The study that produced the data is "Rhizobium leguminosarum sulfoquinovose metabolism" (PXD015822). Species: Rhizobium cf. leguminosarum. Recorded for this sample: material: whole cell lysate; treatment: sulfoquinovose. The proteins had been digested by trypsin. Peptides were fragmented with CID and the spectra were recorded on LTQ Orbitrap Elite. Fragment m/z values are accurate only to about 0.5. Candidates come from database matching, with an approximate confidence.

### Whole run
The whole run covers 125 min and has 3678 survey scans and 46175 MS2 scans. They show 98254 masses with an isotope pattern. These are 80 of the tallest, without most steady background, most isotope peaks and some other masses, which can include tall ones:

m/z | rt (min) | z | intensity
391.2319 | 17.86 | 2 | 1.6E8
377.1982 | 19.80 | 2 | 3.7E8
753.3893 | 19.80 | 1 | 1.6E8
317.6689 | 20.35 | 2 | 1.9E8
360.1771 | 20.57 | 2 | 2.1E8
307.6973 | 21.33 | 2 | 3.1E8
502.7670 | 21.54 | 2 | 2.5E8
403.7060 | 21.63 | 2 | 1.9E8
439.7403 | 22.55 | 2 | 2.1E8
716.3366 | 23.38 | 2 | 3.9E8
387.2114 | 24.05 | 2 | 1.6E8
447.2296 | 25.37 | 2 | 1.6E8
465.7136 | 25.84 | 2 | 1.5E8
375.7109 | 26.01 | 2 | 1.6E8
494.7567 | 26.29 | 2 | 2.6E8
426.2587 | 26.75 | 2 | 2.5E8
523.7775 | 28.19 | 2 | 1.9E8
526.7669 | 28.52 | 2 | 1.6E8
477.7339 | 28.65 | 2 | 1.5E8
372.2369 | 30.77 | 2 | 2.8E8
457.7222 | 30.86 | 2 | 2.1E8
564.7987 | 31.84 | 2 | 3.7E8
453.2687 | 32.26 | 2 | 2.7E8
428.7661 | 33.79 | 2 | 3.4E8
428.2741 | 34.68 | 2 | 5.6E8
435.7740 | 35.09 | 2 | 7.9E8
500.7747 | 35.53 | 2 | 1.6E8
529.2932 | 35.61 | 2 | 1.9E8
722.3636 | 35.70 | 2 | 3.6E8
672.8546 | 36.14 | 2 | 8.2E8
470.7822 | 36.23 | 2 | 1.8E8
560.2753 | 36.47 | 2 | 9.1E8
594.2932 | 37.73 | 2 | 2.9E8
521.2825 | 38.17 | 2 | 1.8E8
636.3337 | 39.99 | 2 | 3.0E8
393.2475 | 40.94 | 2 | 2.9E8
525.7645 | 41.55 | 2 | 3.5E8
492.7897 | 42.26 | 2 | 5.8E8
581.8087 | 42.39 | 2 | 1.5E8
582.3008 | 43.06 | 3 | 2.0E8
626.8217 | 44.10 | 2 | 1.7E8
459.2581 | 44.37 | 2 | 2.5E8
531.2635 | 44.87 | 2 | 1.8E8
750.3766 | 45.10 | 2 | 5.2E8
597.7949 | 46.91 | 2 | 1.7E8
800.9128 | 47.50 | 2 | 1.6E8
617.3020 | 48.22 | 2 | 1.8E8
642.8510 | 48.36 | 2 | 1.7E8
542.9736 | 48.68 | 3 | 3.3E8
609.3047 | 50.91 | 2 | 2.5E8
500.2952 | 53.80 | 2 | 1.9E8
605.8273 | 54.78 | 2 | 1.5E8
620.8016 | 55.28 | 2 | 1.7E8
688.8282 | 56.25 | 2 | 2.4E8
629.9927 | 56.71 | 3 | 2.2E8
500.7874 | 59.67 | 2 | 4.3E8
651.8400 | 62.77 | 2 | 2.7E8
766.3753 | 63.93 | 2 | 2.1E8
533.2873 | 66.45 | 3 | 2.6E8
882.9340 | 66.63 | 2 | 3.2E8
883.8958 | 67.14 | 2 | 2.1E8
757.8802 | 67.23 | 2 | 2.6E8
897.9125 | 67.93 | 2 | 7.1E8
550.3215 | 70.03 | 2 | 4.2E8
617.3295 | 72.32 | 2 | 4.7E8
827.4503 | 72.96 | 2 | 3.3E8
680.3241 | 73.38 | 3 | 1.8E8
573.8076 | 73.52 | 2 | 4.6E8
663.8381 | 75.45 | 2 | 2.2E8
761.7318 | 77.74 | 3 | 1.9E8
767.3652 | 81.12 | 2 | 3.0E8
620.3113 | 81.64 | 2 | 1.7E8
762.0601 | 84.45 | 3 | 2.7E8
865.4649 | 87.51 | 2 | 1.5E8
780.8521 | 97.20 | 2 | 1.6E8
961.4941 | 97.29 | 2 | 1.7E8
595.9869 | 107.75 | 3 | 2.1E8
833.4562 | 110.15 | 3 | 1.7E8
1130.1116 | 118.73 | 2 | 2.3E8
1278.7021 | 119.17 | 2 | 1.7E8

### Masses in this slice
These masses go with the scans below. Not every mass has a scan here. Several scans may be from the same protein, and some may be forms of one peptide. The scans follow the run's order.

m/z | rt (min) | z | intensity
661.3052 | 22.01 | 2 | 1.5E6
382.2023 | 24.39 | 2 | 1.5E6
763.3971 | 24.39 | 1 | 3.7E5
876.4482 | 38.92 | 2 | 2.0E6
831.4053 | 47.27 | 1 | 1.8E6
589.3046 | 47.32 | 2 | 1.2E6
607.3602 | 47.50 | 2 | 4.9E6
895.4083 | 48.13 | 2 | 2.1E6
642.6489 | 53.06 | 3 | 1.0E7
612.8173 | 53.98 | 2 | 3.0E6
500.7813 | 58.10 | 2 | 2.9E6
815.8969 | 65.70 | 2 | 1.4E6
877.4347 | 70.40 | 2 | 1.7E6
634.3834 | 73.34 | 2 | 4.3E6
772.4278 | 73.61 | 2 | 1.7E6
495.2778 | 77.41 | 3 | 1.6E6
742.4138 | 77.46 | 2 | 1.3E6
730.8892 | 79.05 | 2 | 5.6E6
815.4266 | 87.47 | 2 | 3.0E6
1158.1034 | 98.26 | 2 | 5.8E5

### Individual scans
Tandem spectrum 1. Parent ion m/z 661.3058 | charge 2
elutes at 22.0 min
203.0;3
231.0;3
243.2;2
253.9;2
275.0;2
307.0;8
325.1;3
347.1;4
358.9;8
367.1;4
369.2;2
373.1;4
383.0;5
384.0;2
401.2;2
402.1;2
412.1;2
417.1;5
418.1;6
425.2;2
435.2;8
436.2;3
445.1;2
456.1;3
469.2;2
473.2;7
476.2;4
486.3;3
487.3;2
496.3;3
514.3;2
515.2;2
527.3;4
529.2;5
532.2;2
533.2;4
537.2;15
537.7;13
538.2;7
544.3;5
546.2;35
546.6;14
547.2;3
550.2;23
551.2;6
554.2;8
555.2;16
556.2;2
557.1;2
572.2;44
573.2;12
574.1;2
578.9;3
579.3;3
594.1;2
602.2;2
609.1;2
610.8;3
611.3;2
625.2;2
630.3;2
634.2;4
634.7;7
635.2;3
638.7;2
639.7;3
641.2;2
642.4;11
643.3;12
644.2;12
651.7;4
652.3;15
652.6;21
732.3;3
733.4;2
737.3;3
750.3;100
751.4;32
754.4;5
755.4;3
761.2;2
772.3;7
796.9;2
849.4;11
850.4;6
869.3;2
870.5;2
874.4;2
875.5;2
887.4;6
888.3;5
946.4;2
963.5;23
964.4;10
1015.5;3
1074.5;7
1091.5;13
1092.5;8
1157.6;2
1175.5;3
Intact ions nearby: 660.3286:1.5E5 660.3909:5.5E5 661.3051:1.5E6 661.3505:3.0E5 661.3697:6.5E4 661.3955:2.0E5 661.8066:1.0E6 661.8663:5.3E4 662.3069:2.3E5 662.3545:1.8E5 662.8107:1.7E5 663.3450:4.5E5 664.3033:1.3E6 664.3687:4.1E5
Likeliest peptide: TEQNVSLDQC[Carbamidomethyl]K
How sure: very strong
Alternative assignments: none in contention
Protein: Alpha-2-macroglobulin family protein (HLI17_00645, A0A7Y2R036, Rhizobium laguerreae)
Fragment annotation: 231.0 is b2, 307.0 is y2, 417.1 is y3-H2O, 435.2 is y3, 436.2 is y3+i, 456.1 is b4-NH3, 473.2 is b4, 533.2 is y4-NH3, 537.2 is y9-H2O(2+), 544.3 is a5, 546.2 is y9(2+), 550.2 is y4, 551.2 is y4+i, 554.2 is b5-H2O, 555.2 is b5-NH3, 556.2 is b5-NH3+i, 572.2 is b5, 573.2 is b5+i, 610.8 is y10(2+), 641.2 is b6-H2O, 652.6 is p-H2O(2+), 732.3 is y6-H2O, 750.3 is y6, 751.4 is y6+i, 754.4 is b7-H2O, 772.3 is b7, 849.4 is y7, 850.4 is y7+i, 869.3 is b8-H2O, 887.4 is b8, 963.5 is y8, 964.4 is y8+i, 1015.5 is b9, 1074.5 is y9-NH3, 1091.5 is y9, 1092.5 is y9+i, 1157.6 is b10-H2O, 1175.5 is b10

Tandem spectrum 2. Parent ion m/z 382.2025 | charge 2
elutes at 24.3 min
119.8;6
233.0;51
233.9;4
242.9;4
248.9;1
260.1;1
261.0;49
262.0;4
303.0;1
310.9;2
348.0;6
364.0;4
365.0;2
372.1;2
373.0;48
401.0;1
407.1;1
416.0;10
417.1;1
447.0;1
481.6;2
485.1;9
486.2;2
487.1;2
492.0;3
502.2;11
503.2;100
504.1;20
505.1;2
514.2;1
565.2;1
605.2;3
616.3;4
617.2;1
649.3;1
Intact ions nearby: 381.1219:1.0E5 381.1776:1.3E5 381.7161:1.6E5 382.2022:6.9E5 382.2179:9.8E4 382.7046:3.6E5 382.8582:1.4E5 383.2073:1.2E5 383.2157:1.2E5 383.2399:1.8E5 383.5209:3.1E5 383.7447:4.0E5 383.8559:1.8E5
Likeliest peptide: FLSPGDK
How sure: strong
Alternative assignments: none in contention
Protein: a variant or close relative of Alpha-2-macroglobulin family protein (HLI17_00645, A0A7Y2R036, Rhizobium laguerreae)
Fragment annotation: 233.0 is a2, 261.0 is b2, 262.0 is y2, 348.0 is b3, 373.0 is p-H2O(2+), 416.0 is y4, 485.1 is y5-H2O, 502.2 is b5, 503.2 is y5, 504.1 is y5+i, 616.3 is y6

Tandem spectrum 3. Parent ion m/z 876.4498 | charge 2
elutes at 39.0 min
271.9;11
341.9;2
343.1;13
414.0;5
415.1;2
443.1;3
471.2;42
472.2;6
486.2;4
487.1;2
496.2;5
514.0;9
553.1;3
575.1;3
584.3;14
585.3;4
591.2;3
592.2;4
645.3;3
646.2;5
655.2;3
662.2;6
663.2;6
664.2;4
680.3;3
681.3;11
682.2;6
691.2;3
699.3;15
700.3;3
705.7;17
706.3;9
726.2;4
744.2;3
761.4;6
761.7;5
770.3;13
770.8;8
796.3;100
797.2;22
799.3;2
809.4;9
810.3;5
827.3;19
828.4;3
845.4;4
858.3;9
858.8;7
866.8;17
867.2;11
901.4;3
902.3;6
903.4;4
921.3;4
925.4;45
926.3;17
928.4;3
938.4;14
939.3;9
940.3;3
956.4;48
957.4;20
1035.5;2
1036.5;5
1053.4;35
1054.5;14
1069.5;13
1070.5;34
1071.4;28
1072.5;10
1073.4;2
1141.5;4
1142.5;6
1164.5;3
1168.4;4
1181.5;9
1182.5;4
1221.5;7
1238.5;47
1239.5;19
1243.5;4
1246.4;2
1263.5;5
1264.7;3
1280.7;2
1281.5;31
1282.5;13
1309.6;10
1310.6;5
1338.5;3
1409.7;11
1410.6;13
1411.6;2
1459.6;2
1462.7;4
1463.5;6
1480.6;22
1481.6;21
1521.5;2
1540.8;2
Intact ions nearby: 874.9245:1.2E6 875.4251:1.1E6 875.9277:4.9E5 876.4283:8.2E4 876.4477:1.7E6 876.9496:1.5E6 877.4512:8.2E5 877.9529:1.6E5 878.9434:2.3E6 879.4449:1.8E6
Likeliest peptide: IVETAGQQEPDIGAAPR
How sure: very strong
Alternative assignments: none in contention
Protein: Alpha-2-macroglobulin family protein (HLI17_00645, A0A7Y2R036, Rhizobium laguerreae)
Fragment annotation: 343.1 is y3, 443.1 is b4, 471.2 is y5, 472.2 is y5+i, 486.2 is a5, 496.2 is b5-H2O, 584.3 is y6, 585.3 is y6+i, 591.2 is y11(2+), 681.3 is b7-H2O or y7-H2O, 699.3 is y7 or b7, 705.7 is y14(2+), 770.3 is y15(2+), 796.3 is y8, 797.2 is y8+i, 809.4 is b8-H2O, 827.3 is b8, 828.4 is b8+i, 867.2 is p-H2O(2+), 925.4 is y9, 926.3 is y9+i, 928.4 is a9, 938.4 is b9-H2O, 956.4 is b9, 957.4 is b9+i, 1053.4 is y10 or b10, 1164.5 is y11-NH3, 1168.4 is b11, 1181.5 is y11, 1182.5 is y11+i, 1221.5 is y12-NH3, 1238.5 is y12, 1239.5 is y12+i, 1263.5 is b12-H2O, 1264.7 is b12-H2O+i, 1281.5 is b12, 1282.5 is b12+i, 1309.6 is y13, 1338.5 is b13, 1409.7 is b14, 1410.6 is y14, 1411.6 is y14+i, 1462.7 is b15-H2O, 1480.6 is b15, 1481.6 is b15+i

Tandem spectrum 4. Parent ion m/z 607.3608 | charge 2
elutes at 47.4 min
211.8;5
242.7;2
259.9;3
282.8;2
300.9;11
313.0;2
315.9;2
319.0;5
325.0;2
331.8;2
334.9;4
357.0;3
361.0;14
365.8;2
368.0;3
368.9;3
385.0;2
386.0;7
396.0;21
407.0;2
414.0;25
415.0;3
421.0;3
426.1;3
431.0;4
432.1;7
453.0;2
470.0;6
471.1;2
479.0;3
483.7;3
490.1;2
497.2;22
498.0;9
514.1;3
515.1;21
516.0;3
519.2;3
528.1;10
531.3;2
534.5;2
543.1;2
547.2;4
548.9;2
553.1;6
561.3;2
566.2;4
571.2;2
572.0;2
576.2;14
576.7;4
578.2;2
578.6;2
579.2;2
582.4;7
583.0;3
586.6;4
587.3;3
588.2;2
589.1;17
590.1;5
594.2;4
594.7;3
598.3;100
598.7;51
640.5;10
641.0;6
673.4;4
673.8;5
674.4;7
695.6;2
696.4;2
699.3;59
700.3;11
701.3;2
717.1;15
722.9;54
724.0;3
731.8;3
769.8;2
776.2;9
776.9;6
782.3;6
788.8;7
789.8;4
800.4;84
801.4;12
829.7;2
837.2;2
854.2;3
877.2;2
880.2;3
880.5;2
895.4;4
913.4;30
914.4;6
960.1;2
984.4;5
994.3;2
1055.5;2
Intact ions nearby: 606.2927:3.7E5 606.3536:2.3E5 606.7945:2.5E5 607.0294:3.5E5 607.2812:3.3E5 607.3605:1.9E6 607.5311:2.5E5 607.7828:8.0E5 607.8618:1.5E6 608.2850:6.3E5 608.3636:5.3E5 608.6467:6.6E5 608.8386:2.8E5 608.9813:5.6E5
Likeliest peptide: GTAALTPAVITAK
How sure: strong
Alternative assignments: none in contention
Protein: a variant or close relative of Alpha-2-macroglobulin family protein (HLI17_00645, A0A7Y2R036, Rhizobium laguerreae)
Fragment annotation: 300.9 is b4, 319.0 is y3, 386.0 is a5, 396.0 is b5-H2O, 414.0 is b5, 432.1 is y4, 497.2 is b6-H2O, 498.0 is b6-H2O+i, 515.1 is b6, 516.0 is b6+i, 528.1 is y11(2+), 531.3 is y5, 594.2 is b7-H2O, 598.3 is p-H2O(2+), 699.3 is y7, 700.3 is y7+i, 800.4 is y8, 801.4 is y8+i, 913.4 is y9, 914.4 is y9+i, 984.4 is y10

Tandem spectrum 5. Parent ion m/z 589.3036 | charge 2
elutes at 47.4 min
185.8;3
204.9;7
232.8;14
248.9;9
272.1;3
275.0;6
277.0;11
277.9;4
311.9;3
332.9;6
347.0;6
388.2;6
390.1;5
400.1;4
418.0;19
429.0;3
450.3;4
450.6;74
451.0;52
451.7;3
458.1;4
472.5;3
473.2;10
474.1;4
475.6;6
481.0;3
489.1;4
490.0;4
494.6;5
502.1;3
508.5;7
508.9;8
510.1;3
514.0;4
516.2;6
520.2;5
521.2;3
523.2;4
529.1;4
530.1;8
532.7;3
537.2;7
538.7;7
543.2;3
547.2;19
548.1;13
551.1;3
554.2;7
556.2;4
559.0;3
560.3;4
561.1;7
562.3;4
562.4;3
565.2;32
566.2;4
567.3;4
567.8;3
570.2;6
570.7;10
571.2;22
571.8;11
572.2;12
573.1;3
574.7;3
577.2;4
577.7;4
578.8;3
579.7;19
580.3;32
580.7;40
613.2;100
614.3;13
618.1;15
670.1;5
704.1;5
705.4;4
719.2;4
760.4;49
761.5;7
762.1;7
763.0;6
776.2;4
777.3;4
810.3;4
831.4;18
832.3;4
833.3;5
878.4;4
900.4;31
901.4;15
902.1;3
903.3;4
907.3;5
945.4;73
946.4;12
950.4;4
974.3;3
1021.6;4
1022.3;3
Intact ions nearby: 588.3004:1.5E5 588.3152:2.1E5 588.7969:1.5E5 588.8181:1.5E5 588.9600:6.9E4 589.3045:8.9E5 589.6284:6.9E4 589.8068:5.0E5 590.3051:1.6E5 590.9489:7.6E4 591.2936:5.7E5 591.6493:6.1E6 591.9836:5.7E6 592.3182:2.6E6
Likeliest peptide: TMNAFPGAIAGK
How sure: very strong
Alternative assignments: none in contention
Protein: Alpha-2-macroglobulin family protein (HLI17_00645, A0A7Y2R036, Rhizobium laguerreae)
Fragment annotation: 275.0 is y3, 347.0 is b3, 388.2 is y4, 390.1 is a4, 400.1 is b4-H2O, 418.0 is b4, 473.2 is y10(2+), 537.2 is a5, 547.2 is b5-H2O, 565.2 is b5, 566.2 is b5+i, 580.3 is p-H2O(2+), 613.2 is y7, 614.3 is y7+i, 719.2 is b7, 760.4 is y8, 761.5 is y8+i, 831.4 is y9, 832.3 is y9+i, 903.3 is b9, 945.4 is y10, 946.4 is y10+i, 974.3 is b10

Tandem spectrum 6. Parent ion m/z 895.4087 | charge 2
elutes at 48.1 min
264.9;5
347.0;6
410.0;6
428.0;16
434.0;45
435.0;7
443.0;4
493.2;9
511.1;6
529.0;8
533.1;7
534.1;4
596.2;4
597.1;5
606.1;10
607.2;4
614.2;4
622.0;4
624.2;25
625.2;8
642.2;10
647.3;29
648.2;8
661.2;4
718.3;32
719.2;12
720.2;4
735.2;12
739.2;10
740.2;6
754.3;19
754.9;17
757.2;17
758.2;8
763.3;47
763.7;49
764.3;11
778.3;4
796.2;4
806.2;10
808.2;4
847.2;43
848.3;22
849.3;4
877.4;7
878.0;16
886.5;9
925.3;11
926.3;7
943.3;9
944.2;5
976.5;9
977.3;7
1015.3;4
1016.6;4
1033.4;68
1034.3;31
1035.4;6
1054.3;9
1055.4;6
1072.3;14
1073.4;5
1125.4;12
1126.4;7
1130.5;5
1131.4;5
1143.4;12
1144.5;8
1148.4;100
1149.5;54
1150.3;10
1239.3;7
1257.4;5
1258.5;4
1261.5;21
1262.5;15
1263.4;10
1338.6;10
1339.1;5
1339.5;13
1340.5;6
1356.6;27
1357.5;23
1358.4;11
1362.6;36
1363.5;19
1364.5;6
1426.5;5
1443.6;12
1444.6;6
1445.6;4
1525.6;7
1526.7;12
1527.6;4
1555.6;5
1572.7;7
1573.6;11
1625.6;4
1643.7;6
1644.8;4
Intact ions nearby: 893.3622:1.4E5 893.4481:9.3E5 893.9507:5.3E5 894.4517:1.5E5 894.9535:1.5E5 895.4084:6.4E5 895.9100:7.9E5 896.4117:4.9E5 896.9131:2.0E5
Likeliest peptide: TYYTLDGEEANVSEAK
How sure: very strong
Alternative assignments: none in contention
Protein: a variant or close relative of Alpha-2-macroglobulin family protein (HLI17_00645, A0A7Y2R036, Rhizobium laguerreae)
Fragment annotation: 264.9 is b2, 347.0 is y3, 410.0 is b3-H2O, 428.0 is b3, 434.0 is y4, 435.0 is y4+i, 511.1 is b4-H2O, 529.0 is b4, 533.1 is y5, 614.2 is a5, 624.2 is b5-H2O, 625.2 is b5-H2O+i, 642.2 is b5, 647.3 is y6, 648.2 is y6+i, 718.3 is y7, 719.2 is y7+i, 739.2 is b6-H2O, 740.2 is b6-H2O+i, 754.3 is y14-H2O(2+), 757.2 is b6, 758.2 is b6+i, 763.7 is y14(2+), 796.2 is b7-H2O, 847.2 is y8, 848.3 is y8+i, 886.5 is p-H2O(2+), 925.3 is b8-H2O, 926.3 is b8-H2O+i, 943.3 is b8, 944.2 is b8+i, 976.5 is y9, 977.3 is y9+i, 1015.3 is y10-H2O, 1033.4 is y10, 1034.3 is y10+i, 1054.3 is b9-H2O, 1055.4 is b9-H2O+i, 1072.3 is b9, 1073.4 is b9+i, 1125.4 is b10-H2O, 1126.4 is b10-H2O+i, 1130.5 is y11-H2O, 1131.4 is y11-NH3, 1143.4 is b10, 1144.5 is b10+i, 1148.4 is y11, 1149.5 is y11+i, 1257.4 is b11, 1258.5 is b11+i, 1261.5 is y12, 1262.5 is y12+i, 1338.6 is b12-H2O, 1339.5 is b12-NH3, 1340.5 is b12-NH3+i, 1356.6 is b12, 1357.5 is b12+i, 1362.6 is y13, 1363.5 is y13+i, 1426.5 is b13-NH3, 1443.6 is b13, 1444.6 is b13+i, 1525.6 is y14, 1555.6 is b14-NH3, 1572.7 is b14, 1625.6 is b15-H2O, 1643.7 is b15, 1644.8 is b15+i

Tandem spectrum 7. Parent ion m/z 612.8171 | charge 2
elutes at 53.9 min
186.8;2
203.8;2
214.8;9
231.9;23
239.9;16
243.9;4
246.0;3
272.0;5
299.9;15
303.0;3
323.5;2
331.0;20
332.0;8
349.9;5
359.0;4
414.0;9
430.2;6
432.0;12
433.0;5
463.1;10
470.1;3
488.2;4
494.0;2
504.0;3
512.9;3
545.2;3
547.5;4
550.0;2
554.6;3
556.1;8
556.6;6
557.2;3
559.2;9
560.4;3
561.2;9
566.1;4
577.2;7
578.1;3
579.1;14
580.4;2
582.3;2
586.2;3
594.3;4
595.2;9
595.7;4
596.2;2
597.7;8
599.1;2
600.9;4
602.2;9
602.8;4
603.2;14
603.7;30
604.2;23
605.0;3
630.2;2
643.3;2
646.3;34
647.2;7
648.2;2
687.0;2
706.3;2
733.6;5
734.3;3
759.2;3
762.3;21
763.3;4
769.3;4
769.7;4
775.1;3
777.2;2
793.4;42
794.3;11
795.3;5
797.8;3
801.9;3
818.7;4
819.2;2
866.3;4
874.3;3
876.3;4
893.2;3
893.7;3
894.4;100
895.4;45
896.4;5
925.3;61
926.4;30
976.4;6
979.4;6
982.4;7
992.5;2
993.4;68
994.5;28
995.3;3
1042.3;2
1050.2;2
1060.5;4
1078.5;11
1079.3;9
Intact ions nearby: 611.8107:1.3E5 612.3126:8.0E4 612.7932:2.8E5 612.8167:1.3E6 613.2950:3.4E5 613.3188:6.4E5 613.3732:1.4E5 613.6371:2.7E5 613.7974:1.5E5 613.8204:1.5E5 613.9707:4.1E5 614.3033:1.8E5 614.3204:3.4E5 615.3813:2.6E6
Likeliest peptide: AC[Carbamidomethyl]VTFSEALVK
How sure: very strong
Alternative assignments: none in contention
Protein: Alpha-2-macroglobulin family protein (HLI17_00645, A0A7Y2R036, Rhizobium laguerreae)
Fragment annotation: 231.9 is b2, 246.0 is y2, 303.0 is a3, 331.0 is b3, 414.0 is b4-H2O, 430.2 is y4, 432.0 is b4, 433.0 is b4+i, 559.2 is y5, 560.4 is y5+i, 561.2 is b5-H2O, 579.1 is b5, 603.7 is p-H2O(2+), 646.3 is y6, 647.2 is y6+i, 777.2 is b7-H2O, 793.4 is y7, 794.3 is y7+i, 866.3 is b8, 894.4 is y8, 895.4 is y8+i, 976.4 is y9-NH3, 979.4 is b9, 993.4 is y9, 994.5 is y9+i, 1060.5 is b10-H2O, 1078.5 is b10, 1079.3 is b10+i

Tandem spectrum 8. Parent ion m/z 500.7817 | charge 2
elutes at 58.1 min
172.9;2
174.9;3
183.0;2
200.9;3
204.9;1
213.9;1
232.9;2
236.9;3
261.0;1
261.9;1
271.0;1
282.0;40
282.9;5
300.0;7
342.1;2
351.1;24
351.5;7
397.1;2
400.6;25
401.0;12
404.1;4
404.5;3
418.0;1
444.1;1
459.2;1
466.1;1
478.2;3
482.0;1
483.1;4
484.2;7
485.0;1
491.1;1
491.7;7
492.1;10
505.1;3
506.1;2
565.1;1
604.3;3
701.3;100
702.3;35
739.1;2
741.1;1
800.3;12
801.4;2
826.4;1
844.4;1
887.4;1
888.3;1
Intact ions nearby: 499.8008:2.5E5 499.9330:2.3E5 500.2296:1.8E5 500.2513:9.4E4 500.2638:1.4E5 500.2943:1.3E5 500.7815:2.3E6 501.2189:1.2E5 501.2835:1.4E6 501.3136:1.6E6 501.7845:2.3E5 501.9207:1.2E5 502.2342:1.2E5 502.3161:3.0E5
Likeliest peptide: ISVPVSWGR
How sure: weak
Alternative assignments: ISVPVGWSR (very weak)
Another sequence also explains some of the peaks.
Fragment annotation (top candidate): 172.9 is a2, 174.9 is y1, 200.9 is b2, 282.0 is b3-H2O, 300.0 is b3, 342.1 is y6-H2O(2+), 351.1 is y6(2+), 400.6 is y7(2+), 478.2 is b5-H2O, 491.7 is p-H2O(2+), 505.1 is y4, 506.1 is y4+i, 604.3 is y5, 701.3 is y6, 702.3 is y6+i, 800.3 is y7, 801.4 is y7+i

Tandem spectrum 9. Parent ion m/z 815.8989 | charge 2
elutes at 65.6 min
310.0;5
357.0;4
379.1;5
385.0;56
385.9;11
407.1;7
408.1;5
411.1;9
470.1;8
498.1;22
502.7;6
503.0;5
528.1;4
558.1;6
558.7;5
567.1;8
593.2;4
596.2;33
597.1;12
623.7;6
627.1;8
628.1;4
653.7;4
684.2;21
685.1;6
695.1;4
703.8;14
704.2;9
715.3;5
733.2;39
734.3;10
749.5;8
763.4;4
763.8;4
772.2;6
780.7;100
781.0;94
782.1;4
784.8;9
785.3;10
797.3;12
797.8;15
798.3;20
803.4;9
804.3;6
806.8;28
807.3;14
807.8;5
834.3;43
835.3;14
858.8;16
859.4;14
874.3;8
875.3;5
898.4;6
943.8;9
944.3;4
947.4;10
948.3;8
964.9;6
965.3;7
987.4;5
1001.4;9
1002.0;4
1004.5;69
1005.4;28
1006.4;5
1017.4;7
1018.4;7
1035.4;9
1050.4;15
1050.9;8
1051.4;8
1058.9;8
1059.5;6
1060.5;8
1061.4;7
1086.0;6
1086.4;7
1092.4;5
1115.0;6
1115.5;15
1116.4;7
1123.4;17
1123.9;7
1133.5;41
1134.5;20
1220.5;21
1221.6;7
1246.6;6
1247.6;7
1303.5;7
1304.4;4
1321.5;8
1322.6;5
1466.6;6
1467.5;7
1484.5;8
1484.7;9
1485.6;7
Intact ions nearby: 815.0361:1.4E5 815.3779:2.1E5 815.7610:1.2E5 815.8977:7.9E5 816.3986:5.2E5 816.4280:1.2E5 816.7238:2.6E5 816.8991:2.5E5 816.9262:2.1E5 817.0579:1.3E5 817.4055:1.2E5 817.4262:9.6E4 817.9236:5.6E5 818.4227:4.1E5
Likeliest peptide: [Gln->pyro-Glu]-QIC[Carbamidomethyl]LEGLTHGQTYK
How sure: very strong
Alternative assignments: none in contention
Protein: a variant or close relative of Alpha-2-macroglobulin family protein (HLI17_00645, A0A7Y2R036, Rhizobium laguerreae)
Fragment annotation: 310.0 is y2, 357.0 is a3, 385.0 is b3, 385.9 is b3+i, 411.1 is y3, 470.1 is a4, 498.1 is b4, 502.7 is y9(2+), 596.2 is y5, 597.1 is y5+i, 623.7 is y11(2+), 627.1 is b5, 628.1 is b5+i, 684.2 is b6, 685.1 is b6+i, 703.8 is y12(2+), 715.3 is y6-H2O, 733.2 is y6, 734.3 is y6+i, 797.3 is b7, 806.8 is p-H2O(2+), 834.3 is y7, 835.3 is y7+i, 898.4 is b8, 947.4 is y8, 987.4 is y9-NH3, 1004.5 is y9, 1005.4 is y9+i, 1017.4 is b9-H2O, 1035.4 is b9, 1092.4 is b10, 1115.5 is y10-H2O, 1133.5 is y10, 1134.5 is y10+i, 1220.5 is b11, 1221.6 is b11+i, 1246.6 is y11, 1303.5 is b12-H2O, 1321.5 is b12, 1322.6 is b12+i, 1466.6 is b13-H2O, 1467.5 is b13-NH3, 1484.7 is b13, 1485.6 is b13+i

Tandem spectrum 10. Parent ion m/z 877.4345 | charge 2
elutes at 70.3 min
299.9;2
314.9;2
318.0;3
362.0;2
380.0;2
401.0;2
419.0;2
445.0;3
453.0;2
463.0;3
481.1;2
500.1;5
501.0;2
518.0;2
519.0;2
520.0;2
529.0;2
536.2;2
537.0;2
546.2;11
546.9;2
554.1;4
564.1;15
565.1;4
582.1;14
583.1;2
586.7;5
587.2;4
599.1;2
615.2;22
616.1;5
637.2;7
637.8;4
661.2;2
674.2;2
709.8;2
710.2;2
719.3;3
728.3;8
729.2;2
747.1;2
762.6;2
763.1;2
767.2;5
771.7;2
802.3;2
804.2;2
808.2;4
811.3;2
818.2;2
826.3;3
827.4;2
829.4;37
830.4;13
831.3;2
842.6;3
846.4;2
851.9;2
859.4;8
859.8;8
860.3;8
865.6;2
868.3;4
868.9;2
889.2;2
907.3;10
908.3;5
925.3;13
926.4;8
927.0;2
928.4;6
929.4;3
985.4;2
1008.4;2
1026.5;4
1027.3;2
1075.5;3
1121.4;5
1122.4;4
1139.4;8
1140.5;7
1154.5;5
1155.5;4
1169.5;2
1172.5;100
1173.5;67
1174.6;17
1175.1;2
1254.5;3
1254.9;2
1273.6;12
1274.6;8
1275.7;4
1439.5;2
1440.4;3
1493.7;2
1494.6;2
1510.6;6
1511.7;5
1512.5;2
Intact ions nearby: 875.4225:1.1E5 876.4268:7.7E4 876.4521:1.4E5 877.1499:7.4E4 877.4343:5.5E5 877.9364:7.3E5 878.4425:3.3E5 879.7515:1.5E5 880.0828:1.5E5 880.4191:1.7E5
Likeliest peptide: TTDYTPFVTLNGEAPK
How sure: very strong
Alternative assignments: none in contention
Protein: a variant or close relative of Alpha-2-macroglobulin family protein (HLI17_00645, A0A7Y2R036, Rhizobium laguerreae)
Fragment annotation: 318.0 is b3, 463.0 is b4-H2O, 481.1 is b4, 554.1 is a5, 564.1 is b5-H2O, 582.1 is b5, 583.1 is b5+i, 586.7 is y11(2+), 615.2 is y6, 616.1 is y6+i, 661.2 is b6-H2O, 728.3 is y7, 729.2 is y7+i, 808.2 is b7-H2O, 826.3 is b7, 829.4 is y8, 830.4 is y8+i, 907.3 is b8-H2O, 908.3 is b8-H2O+i, 925.3 is b8, 926.4 is b8+i, 928.4 is y9, 929.4 is y9+i, 1026.5 is b9, 1027.3 is b9+i, 1075.5 is y10, 1121.4 is b10-H2O, 1122.4 is b10-H2O+i, 1139.4 is b10, 1154.5 is y11-H2O, 1172.5 is y11, 1173.5 is y11+i, 1273.6 is y12, 1274.6 is y12+i, 1439.5 is b13, 1510.6 is b14, 1511.7 is b14+i

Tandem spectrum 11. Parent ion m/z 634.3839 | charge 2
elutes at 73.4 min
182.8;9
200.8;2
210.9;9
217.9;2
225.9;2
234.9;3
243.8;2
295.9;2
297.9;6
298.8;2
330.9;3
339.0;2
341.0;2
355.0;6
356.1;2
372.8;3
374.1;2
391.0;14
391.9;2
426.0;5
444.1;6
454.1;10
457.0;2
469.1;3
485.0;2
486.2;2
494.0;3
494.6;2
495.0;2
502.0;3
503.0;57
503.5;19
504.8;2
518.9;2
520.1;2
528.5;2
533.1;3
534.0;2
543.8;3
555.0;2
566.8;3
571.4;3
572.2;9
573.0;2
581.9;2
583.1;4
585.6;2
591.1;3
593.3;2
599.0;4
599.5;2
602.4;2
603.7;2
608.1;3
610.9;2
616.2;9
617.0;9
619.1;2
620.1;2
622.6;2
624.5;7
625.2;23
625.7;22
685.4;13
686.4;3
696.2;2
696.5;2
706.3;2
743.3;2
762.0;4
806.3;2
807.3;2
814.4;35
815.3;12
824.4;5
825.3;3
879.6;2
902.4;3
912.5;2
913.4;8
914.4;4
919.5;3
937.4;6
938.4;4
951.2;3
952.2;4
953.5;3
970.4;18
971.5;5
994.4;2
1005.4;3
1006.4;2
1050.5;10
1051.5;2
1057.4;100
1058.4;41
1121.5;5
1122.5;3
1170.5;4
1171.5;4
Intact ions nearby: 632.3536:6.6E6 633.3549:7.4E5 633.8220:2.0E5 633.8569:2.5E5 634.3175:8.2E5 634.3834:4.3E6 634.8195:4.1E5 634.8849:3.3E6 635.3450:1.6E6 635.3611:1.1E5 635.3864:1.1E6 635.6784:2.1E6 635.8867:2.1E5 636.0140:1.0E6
Likeliest peptide: PISGVELQLLAK
How sure: very strong
Alternative assignments: none in contention
Protein: Alpha-2-macroglobulin family protein (HLI17_00645, A0A7Y2R036, Rhizobium laguerreae)
Fragment annotation: 210.9 is b2, 355.0 is b4, 444.1 is y4, 454.1 is b5, 572.2 is y5, 573.0 is y5+i, 583.1 is b6, 625.2 is p-H2O(2+), 685.4 is y6, 686.4 is y6+i, 696.2 is b7, 806.3 is b8-H2O, 807.3 is b8-NH3, 814.4 is y7, 815.3 is y7+i, 824.4 is b8, 825.3 is b8+i, 913.4 is y8, 914.4 is y8+i, 937.4 is b9, 938.4 is b9+i, 953.5 is y9-NH3, 970.4 is y9, 971.5 is y9+i, 1050.5 is b10, 1051.5 is b10+i, 1057.4 is y10, 1058.4 is y10+i, 1121.5 is b11, 1122.5 is b11+i, 1170.5 is y11

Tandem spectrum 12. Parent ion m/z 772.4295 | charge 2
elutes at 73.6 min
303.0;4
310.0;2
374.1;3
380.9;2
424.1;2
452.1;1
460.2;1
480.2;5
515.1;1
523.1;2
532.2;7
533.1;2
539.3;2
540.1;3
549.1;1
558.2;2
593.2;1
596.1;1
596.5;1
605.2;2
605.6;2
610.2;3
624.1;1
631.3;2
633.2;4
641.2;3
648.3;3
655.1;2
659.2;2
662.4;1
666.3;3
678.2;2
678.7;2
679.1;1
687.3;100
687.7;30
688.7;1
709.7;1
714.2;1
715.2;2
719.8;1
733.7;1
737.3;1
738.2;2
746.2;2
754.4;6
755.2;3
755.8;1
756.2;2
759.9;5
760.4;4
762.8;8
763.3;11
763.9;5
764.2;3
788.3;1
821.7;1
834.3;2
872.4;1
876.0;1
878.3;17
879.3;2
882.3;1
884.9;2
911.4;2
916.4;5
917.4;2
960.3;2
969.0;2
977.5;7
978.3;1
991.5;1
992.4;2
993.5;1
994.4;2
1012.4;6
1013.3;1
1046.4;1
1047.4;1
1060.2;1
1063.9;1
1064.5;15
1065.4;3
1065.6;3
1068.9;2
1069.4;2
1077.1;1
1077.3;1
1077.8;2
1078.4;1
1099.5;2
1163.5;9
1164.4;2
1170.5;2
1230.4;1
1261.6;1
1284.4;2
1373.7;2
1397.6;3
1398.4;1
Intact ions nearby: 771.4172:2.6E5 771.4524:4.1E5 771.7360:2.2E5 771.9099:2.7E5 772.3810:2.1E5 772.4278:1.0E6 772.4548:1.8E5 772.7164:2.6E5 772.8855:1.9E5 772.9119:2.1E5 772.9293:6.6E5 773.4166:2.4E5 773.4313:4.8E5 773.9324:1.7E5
Likeliest peptide: GIPIVSVNMTSANLK
How sure: very strong
Alternative assignments: none in contention
Protein: a variant or close relative of Alpha-2-macroglobulin family protein (HLI17_00645, A0A7Y2R036, Rhizobium laguerreae)
Fragment annotation: 374.1 is y3, 480.2 is b5, 532.2 is y5, 533.1 is y5+i, 633.2 is y6, 648.3 is b7-H2O, 666.3 is b7, 687.3 is y13(2+), 763.3 is p-H2O(2+), 878.3 is y8, 879.3 is y8+i, 911.4 is b9, 977.5 is y9, 978.3 is y9+i, 1012.4 is b10, 1013.3 is b10+i, 1064.5 is y10, 1065.4 is y10+i, 1099.5 is b11, 1163.5 is y11, 1164.4 is y11+i, 1373.7 is y13, 1397.6 is b14, 1398.4 is b14+i

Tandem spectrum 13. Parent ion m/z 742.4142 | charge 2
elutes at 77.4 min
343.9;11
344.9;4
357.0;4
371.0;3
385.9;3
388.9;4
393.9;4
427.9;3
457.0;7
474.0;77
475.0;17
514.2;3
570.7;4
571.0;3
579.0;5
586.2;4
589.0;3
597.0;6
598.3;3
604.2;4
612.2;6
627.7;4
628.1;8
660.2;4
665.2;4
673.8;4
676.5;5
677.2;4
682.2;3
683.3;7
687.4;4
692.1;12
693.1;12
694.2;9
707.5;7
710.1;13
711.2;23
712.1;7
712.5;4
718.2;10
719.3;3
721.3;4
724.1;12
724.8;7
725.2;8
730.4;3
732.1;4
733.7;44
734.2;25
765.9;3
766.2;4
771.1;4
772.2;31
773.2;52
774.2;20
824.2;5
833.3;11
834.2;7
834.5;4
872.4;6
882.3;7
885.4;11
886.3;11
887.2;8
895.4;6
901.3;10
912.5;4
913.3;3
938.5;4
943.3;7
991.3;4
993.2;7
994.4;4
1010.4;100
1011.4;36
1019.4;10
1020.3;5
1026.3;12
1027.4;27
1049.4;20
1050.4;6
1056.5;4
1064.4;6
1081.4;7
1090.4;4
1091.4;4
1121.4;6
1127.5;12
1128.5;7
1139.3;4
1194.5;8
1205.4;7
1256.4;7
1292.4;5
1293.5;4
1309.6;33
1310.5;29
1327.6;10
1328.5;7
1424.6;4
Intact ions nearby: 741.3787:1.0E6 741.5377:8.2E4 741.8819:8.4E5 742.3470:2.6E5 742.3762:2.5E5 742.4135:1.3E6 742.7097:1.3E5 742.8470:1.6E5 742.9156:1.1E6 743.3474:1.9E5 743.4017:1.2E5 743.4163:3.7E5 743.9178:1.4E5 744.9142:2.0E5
Likeliest peptide: RAEALAVLADALDR
How sure: very strong
Alternative assignments: none in contention
Protein: Alpha-2-macroglobulin family protein (HLI17_00645, A0A7Y2R036, Rhizobium laguerreae)
Fragment annotation: 357.0 is b3, 474.0 is y4, 475.0 is y4+i, 589.0 is y5, 612.2 is b6, 660.2 is y6, 683.3 is a7, 693.1 is b7-H2O, 711.2 is b7, 712.1 is b7+i, 733.7 is p-H2O(2+), 773.2 is y7, 774.2 is y7+i, 824.2 is b8, 872.4 is y8, 895.4 is b9, 943.3 is y9, 1010.4 is b10, 1011.4 is b10+i, 1056.5 is y10, 1064.4 is b11-NH3, 1081.4 is b11, 1127.5 is y11, 1128.5 is y11+i, 1194.5 is b12, 1309.6 is b13, 1327.6 is y13, 1328.5 is y13+i

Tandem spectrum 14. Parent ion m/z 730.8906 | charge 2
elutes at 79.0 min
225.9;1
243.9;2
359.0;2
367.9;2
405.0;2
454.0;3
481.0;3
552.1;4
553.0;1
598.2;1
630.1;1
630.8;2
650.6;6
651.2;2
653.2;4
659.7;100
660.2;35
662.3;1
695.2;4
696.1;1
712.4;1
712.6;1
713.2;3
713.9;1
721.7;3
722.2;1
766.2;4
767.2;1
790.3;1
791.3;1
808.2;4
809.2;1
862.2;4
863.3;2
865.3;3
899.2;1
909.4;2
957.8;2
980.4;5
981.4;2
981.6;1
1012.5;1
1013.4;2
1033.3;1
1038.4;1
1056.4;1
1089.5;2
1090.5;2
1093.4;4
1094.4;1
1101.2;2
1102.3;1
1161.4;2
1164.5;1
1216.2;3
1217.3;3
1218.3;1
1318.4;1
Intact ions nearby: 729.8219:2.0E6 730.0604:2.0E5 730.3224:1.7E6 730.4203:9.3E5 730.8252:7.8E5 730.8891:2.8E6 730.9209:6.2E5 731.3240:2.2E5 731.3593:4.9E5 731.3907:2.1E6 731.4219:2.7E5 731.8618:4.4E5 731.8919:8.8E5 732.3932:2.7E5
Likeliest peptide: AAPGAIDVLTFTER
How sure: very strong
Alternative assignments: none in contention
Protein: Alpha-2-macroglobulin family protein (HLI17_00645, A0A7Y2R036, Rhizobium laguerreae)
Fragment annotation: 367.9 is b5, 405.0 is y3, 481.0 is b6, 552.1 is y4, 553.0 is y4+i, 650.6 is y12-H2O(2+), 653.2 is y5, 659.7 is y12(2+), 695.2 is b8, 696.1 is b8+i, 721.7 is p-H2O(2+), 766.2 is y6, 767.2 is y6+i, 808.2 is b9, 809.2 is b9+i, 865.3 is y7, 909.4 is b10, 980.4 is y8, 981.4 is y8+i, 1056.4 is b11, 1093.4 is y9, 1094.4 is y9+i

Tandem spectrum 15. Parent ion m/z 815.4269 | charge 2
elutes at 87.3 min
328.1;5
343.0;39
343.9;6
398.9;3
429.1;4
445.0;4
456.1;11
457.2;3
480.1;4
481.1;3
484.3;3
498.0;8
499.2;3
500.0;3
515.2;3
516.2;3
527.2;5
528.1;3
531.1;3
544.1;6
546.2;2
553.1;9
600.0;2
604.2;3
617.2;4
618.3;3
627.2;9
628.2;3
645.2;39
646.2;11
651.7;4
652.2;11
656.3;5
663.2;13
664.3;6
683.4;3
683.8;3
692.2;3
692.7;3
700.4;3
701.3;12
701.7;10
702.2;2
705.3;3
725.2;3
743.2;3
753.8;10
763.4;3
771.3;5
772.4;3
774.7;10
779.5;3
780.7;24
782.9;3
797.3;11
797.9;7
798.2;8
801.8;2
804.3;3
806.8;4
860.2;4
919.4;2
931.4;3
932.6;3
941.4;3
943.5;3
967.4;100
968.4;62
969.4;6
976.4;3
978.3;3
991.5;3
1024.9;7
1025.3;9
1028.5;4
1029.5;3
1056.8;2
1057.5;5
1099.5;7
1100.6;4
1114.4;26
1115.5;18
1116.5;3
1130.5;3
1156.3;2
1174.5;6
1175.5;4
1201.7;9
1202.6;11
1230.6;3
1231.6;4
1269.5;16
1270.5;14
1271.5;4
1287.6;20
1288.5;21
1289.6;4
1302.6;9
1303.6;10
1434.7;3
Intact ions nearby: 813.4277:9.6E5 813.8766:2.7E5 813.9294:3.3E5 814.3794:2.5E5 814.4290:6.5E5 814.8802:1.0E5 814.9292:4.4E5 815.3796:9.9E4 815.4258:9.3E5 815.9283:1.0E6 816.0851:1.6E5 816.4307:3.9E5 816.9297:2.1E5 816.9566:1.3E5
Likeliest peptide: DIVTSFPVDEALPAR
How sure: very strong
Alternative assignments: none in contention
Protein: Alpha-2-macroglobulin family protein (HLI17_00645, A0A7Y2R036, Rhizobium laguerreae)
Fragment annotation: 328.1 is b3, 343.0 is y3, 429.1 is b4, 456.1 is y4, 457.2 is y4+i, 498.0 is b5-H2O, 499.2 is b5-H2O+i, 516.2 is b5, 527.2 is y5, 645.2 is b6-H2O, 646.2 is b6-H2O+i, 652.2 is y12(2+), 656.3 is y6, 663.2 is b6, 664.3 is b6+i, 701.3 is y13(2+), 771.3 is y7, 967.4 is y9, 968.4 is y9+i, 1114.4 is y10, 1115.5 is y10+i, 1174.5 is b11, 1175.5 is b11+i, 1201.7 is y11, 1269.5 is b12-H2O, 1270.5 is b12-H2O+i, 1287.6 is b12, 1302.6 is y12

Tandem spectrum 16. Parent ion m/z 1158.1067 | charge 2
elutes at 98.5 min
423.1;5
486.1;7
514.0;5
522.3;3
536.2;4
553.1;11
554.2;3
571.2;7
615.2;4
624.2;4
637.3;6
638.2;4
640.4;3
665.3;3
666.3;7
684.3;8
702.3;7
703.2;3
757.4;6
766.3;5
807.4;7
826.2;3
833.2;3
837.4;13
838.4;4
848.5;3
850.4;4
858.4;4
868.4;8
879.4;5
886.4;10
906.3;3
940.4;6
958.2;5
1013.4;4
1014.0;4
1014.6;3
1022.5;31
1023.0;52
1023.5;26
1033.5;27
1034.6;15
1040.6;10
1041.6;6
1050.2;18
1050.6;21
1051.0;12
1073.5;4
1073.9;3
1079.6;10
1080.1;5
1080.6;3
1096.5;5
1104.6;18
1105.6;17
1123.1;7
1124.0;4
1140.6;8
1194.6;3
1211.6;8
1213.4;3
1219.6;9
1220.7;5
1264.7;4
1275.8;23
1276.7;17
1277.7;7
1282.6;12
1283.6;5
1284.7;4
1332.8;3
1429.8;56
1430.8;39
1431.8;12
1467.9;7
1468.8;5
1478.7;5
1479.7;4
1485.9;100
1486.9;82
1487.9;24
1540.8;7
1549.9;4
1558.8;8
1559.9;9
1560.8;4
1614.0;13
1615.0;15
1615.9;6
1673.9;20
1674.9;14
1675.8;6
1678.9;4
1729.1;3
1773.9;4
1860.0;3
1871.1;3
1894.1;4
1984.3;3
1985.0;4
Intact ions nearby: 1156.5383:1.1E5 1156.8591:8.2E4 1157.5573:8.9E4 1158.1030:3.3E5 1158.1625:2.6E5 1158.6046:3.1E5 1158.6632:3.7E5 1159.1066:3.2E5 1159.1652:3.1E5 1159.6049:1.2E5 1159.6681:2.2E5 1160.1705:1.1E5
Likeliest peptide: TGLPSSVDEPLDAPVSIDVYIK
How sure: very strong
Alternative assignments: none in contention
Protein: Alpha-2-macroglobulin family protein (HLI17_00645, A0A7Y2R036, Rhizobium laguerreae)
Fragment annotation: 522.3 is y4, 624.2 is b7-H2O, 637.3 is y5, 757.4 is b8, 837.4 is y7, 838.4 is y7+i, 858.4 is a9, 868.4 is b9-H2O, 886.4 is b9, 1023.0 is y19(2+), 1033.5 is y9, 1034.6 is y9+i, 1079.6 is y20(2+) or b11-NH3, 1096.5 is b11, 1104.6 is y10, 1211.6 is b12, 1219.6 is y11, 1220.7 is y11+i, 1264.7 is b13-H2O, 1282.6 is b13, 1283.6 is b13+i, 1332.8 is y12, 1429.8 is y13, 1430.8 is y13+i, 1478.7 is b15, 1479.7 is b15+i, 1540.8 is y14-H2O, 1558.8 is y14, 1559.9 is y14+i, 1673.9 is y15, 1674.9 is y15+i, 1678.9 is b17, 1860.0 is y17

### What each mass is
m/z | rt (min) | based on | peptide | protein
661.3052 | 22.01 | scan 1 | TEQNVSLDQC[Carbamidomethyl]K | Alpha-2-macroglobulin family protein (A0A7Y2R036)
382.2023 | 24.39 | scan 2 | FLSPGDK | a variant or close relative of Alpha-2-macroglobulin family protein (A0A7Y2R036)
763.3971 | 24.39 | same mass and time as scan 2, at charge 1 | FLSPGDK | a variant or close relative of Alpha-2-macroglobulin family protein (A0A7Y2R036)
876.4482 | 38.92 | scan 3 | IVETAGQQEPDIGAAPR | Alpha-2-macroglobulin family protein (A0A7Y2R036)
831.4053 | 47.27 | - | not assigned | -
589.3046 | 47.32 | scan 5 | TMNAFPGAIAGK | Alpha-2-macroglobulin family protein (A0A7Y2R036)
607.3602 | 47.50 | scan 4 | GTAALTPAVITAK | a variant or close relative of Alpha-2-macroglobulin family protein (A0A7Y2R036)
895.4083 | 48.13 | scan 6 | TYYTLDGEEANVSEAK | a variant or close relative of Alpha-2-macroglobulin family protein (A0A7Y2R036)
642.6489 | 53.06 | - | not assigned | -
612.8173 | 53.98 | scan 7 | AC[Carbamidomethyl]VTFSEALVK | Alpha-2-macroglobulin family protein (A0A7Y2R036)
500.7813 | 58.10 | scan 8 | ISVPVSWGR (uncertain) | -
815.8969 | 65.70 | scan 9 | [Gln->pyro-Glu]-QIC[Carbamidomethyl]LEGLTHGQTYK | a variant or close relative of Alpha-2-macroglobulin family protein (A0A7Y2R036)
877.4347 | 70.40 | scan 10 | TTDYTPFVTLNGEAPK | a variant or close relative of Alpha-2-macroglobulin family protein (A0A7Y2R036)
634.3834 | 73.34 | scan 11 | PISGVELQLLAK | Alpha-2-macroglobulin family protein (A0A7Y2R036)
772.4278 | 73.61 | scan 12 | GIPIVSVNMTSANLK | a variant or close relative of Alpha-2-macroglobulin family protein (A0A7Y2R036)
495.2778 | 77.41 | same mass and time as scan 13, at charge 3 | RAEALAVLADALDR | Alpha-2-macroglobulin family protein (A0A7Y2R036)
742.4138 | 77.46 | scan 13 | RAEALAVLADALDR | Alpha-2-macroglobulin family protein (A0A7Y2R036)
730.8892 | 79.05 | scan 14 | AAPGAIDVLTFTER | Alpha-2-macroglobulin family protein (A0A7Y2R036)
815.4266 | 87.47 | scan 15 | DIVTSFPVDEALPAR | Alpha-2-macroglobulin family protein (A0A7Y2R036)
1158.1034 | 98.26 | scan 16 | TGLPSSVDEPLDAPVSIDVYIK | Alpha-2-macroglobulin family protein (A0A7Y2R036)

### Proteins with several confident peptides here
- Scans 1, 2, 3, 4, 5, 6, 7, 9, 10, 11, 12, 13, 14, 15 and 16: 15 peptides of Alpha-2-macroglobulin family protein (HLI17_00645, A0A7Y2R036, Rhizobium laguerreae) or of its close relatives.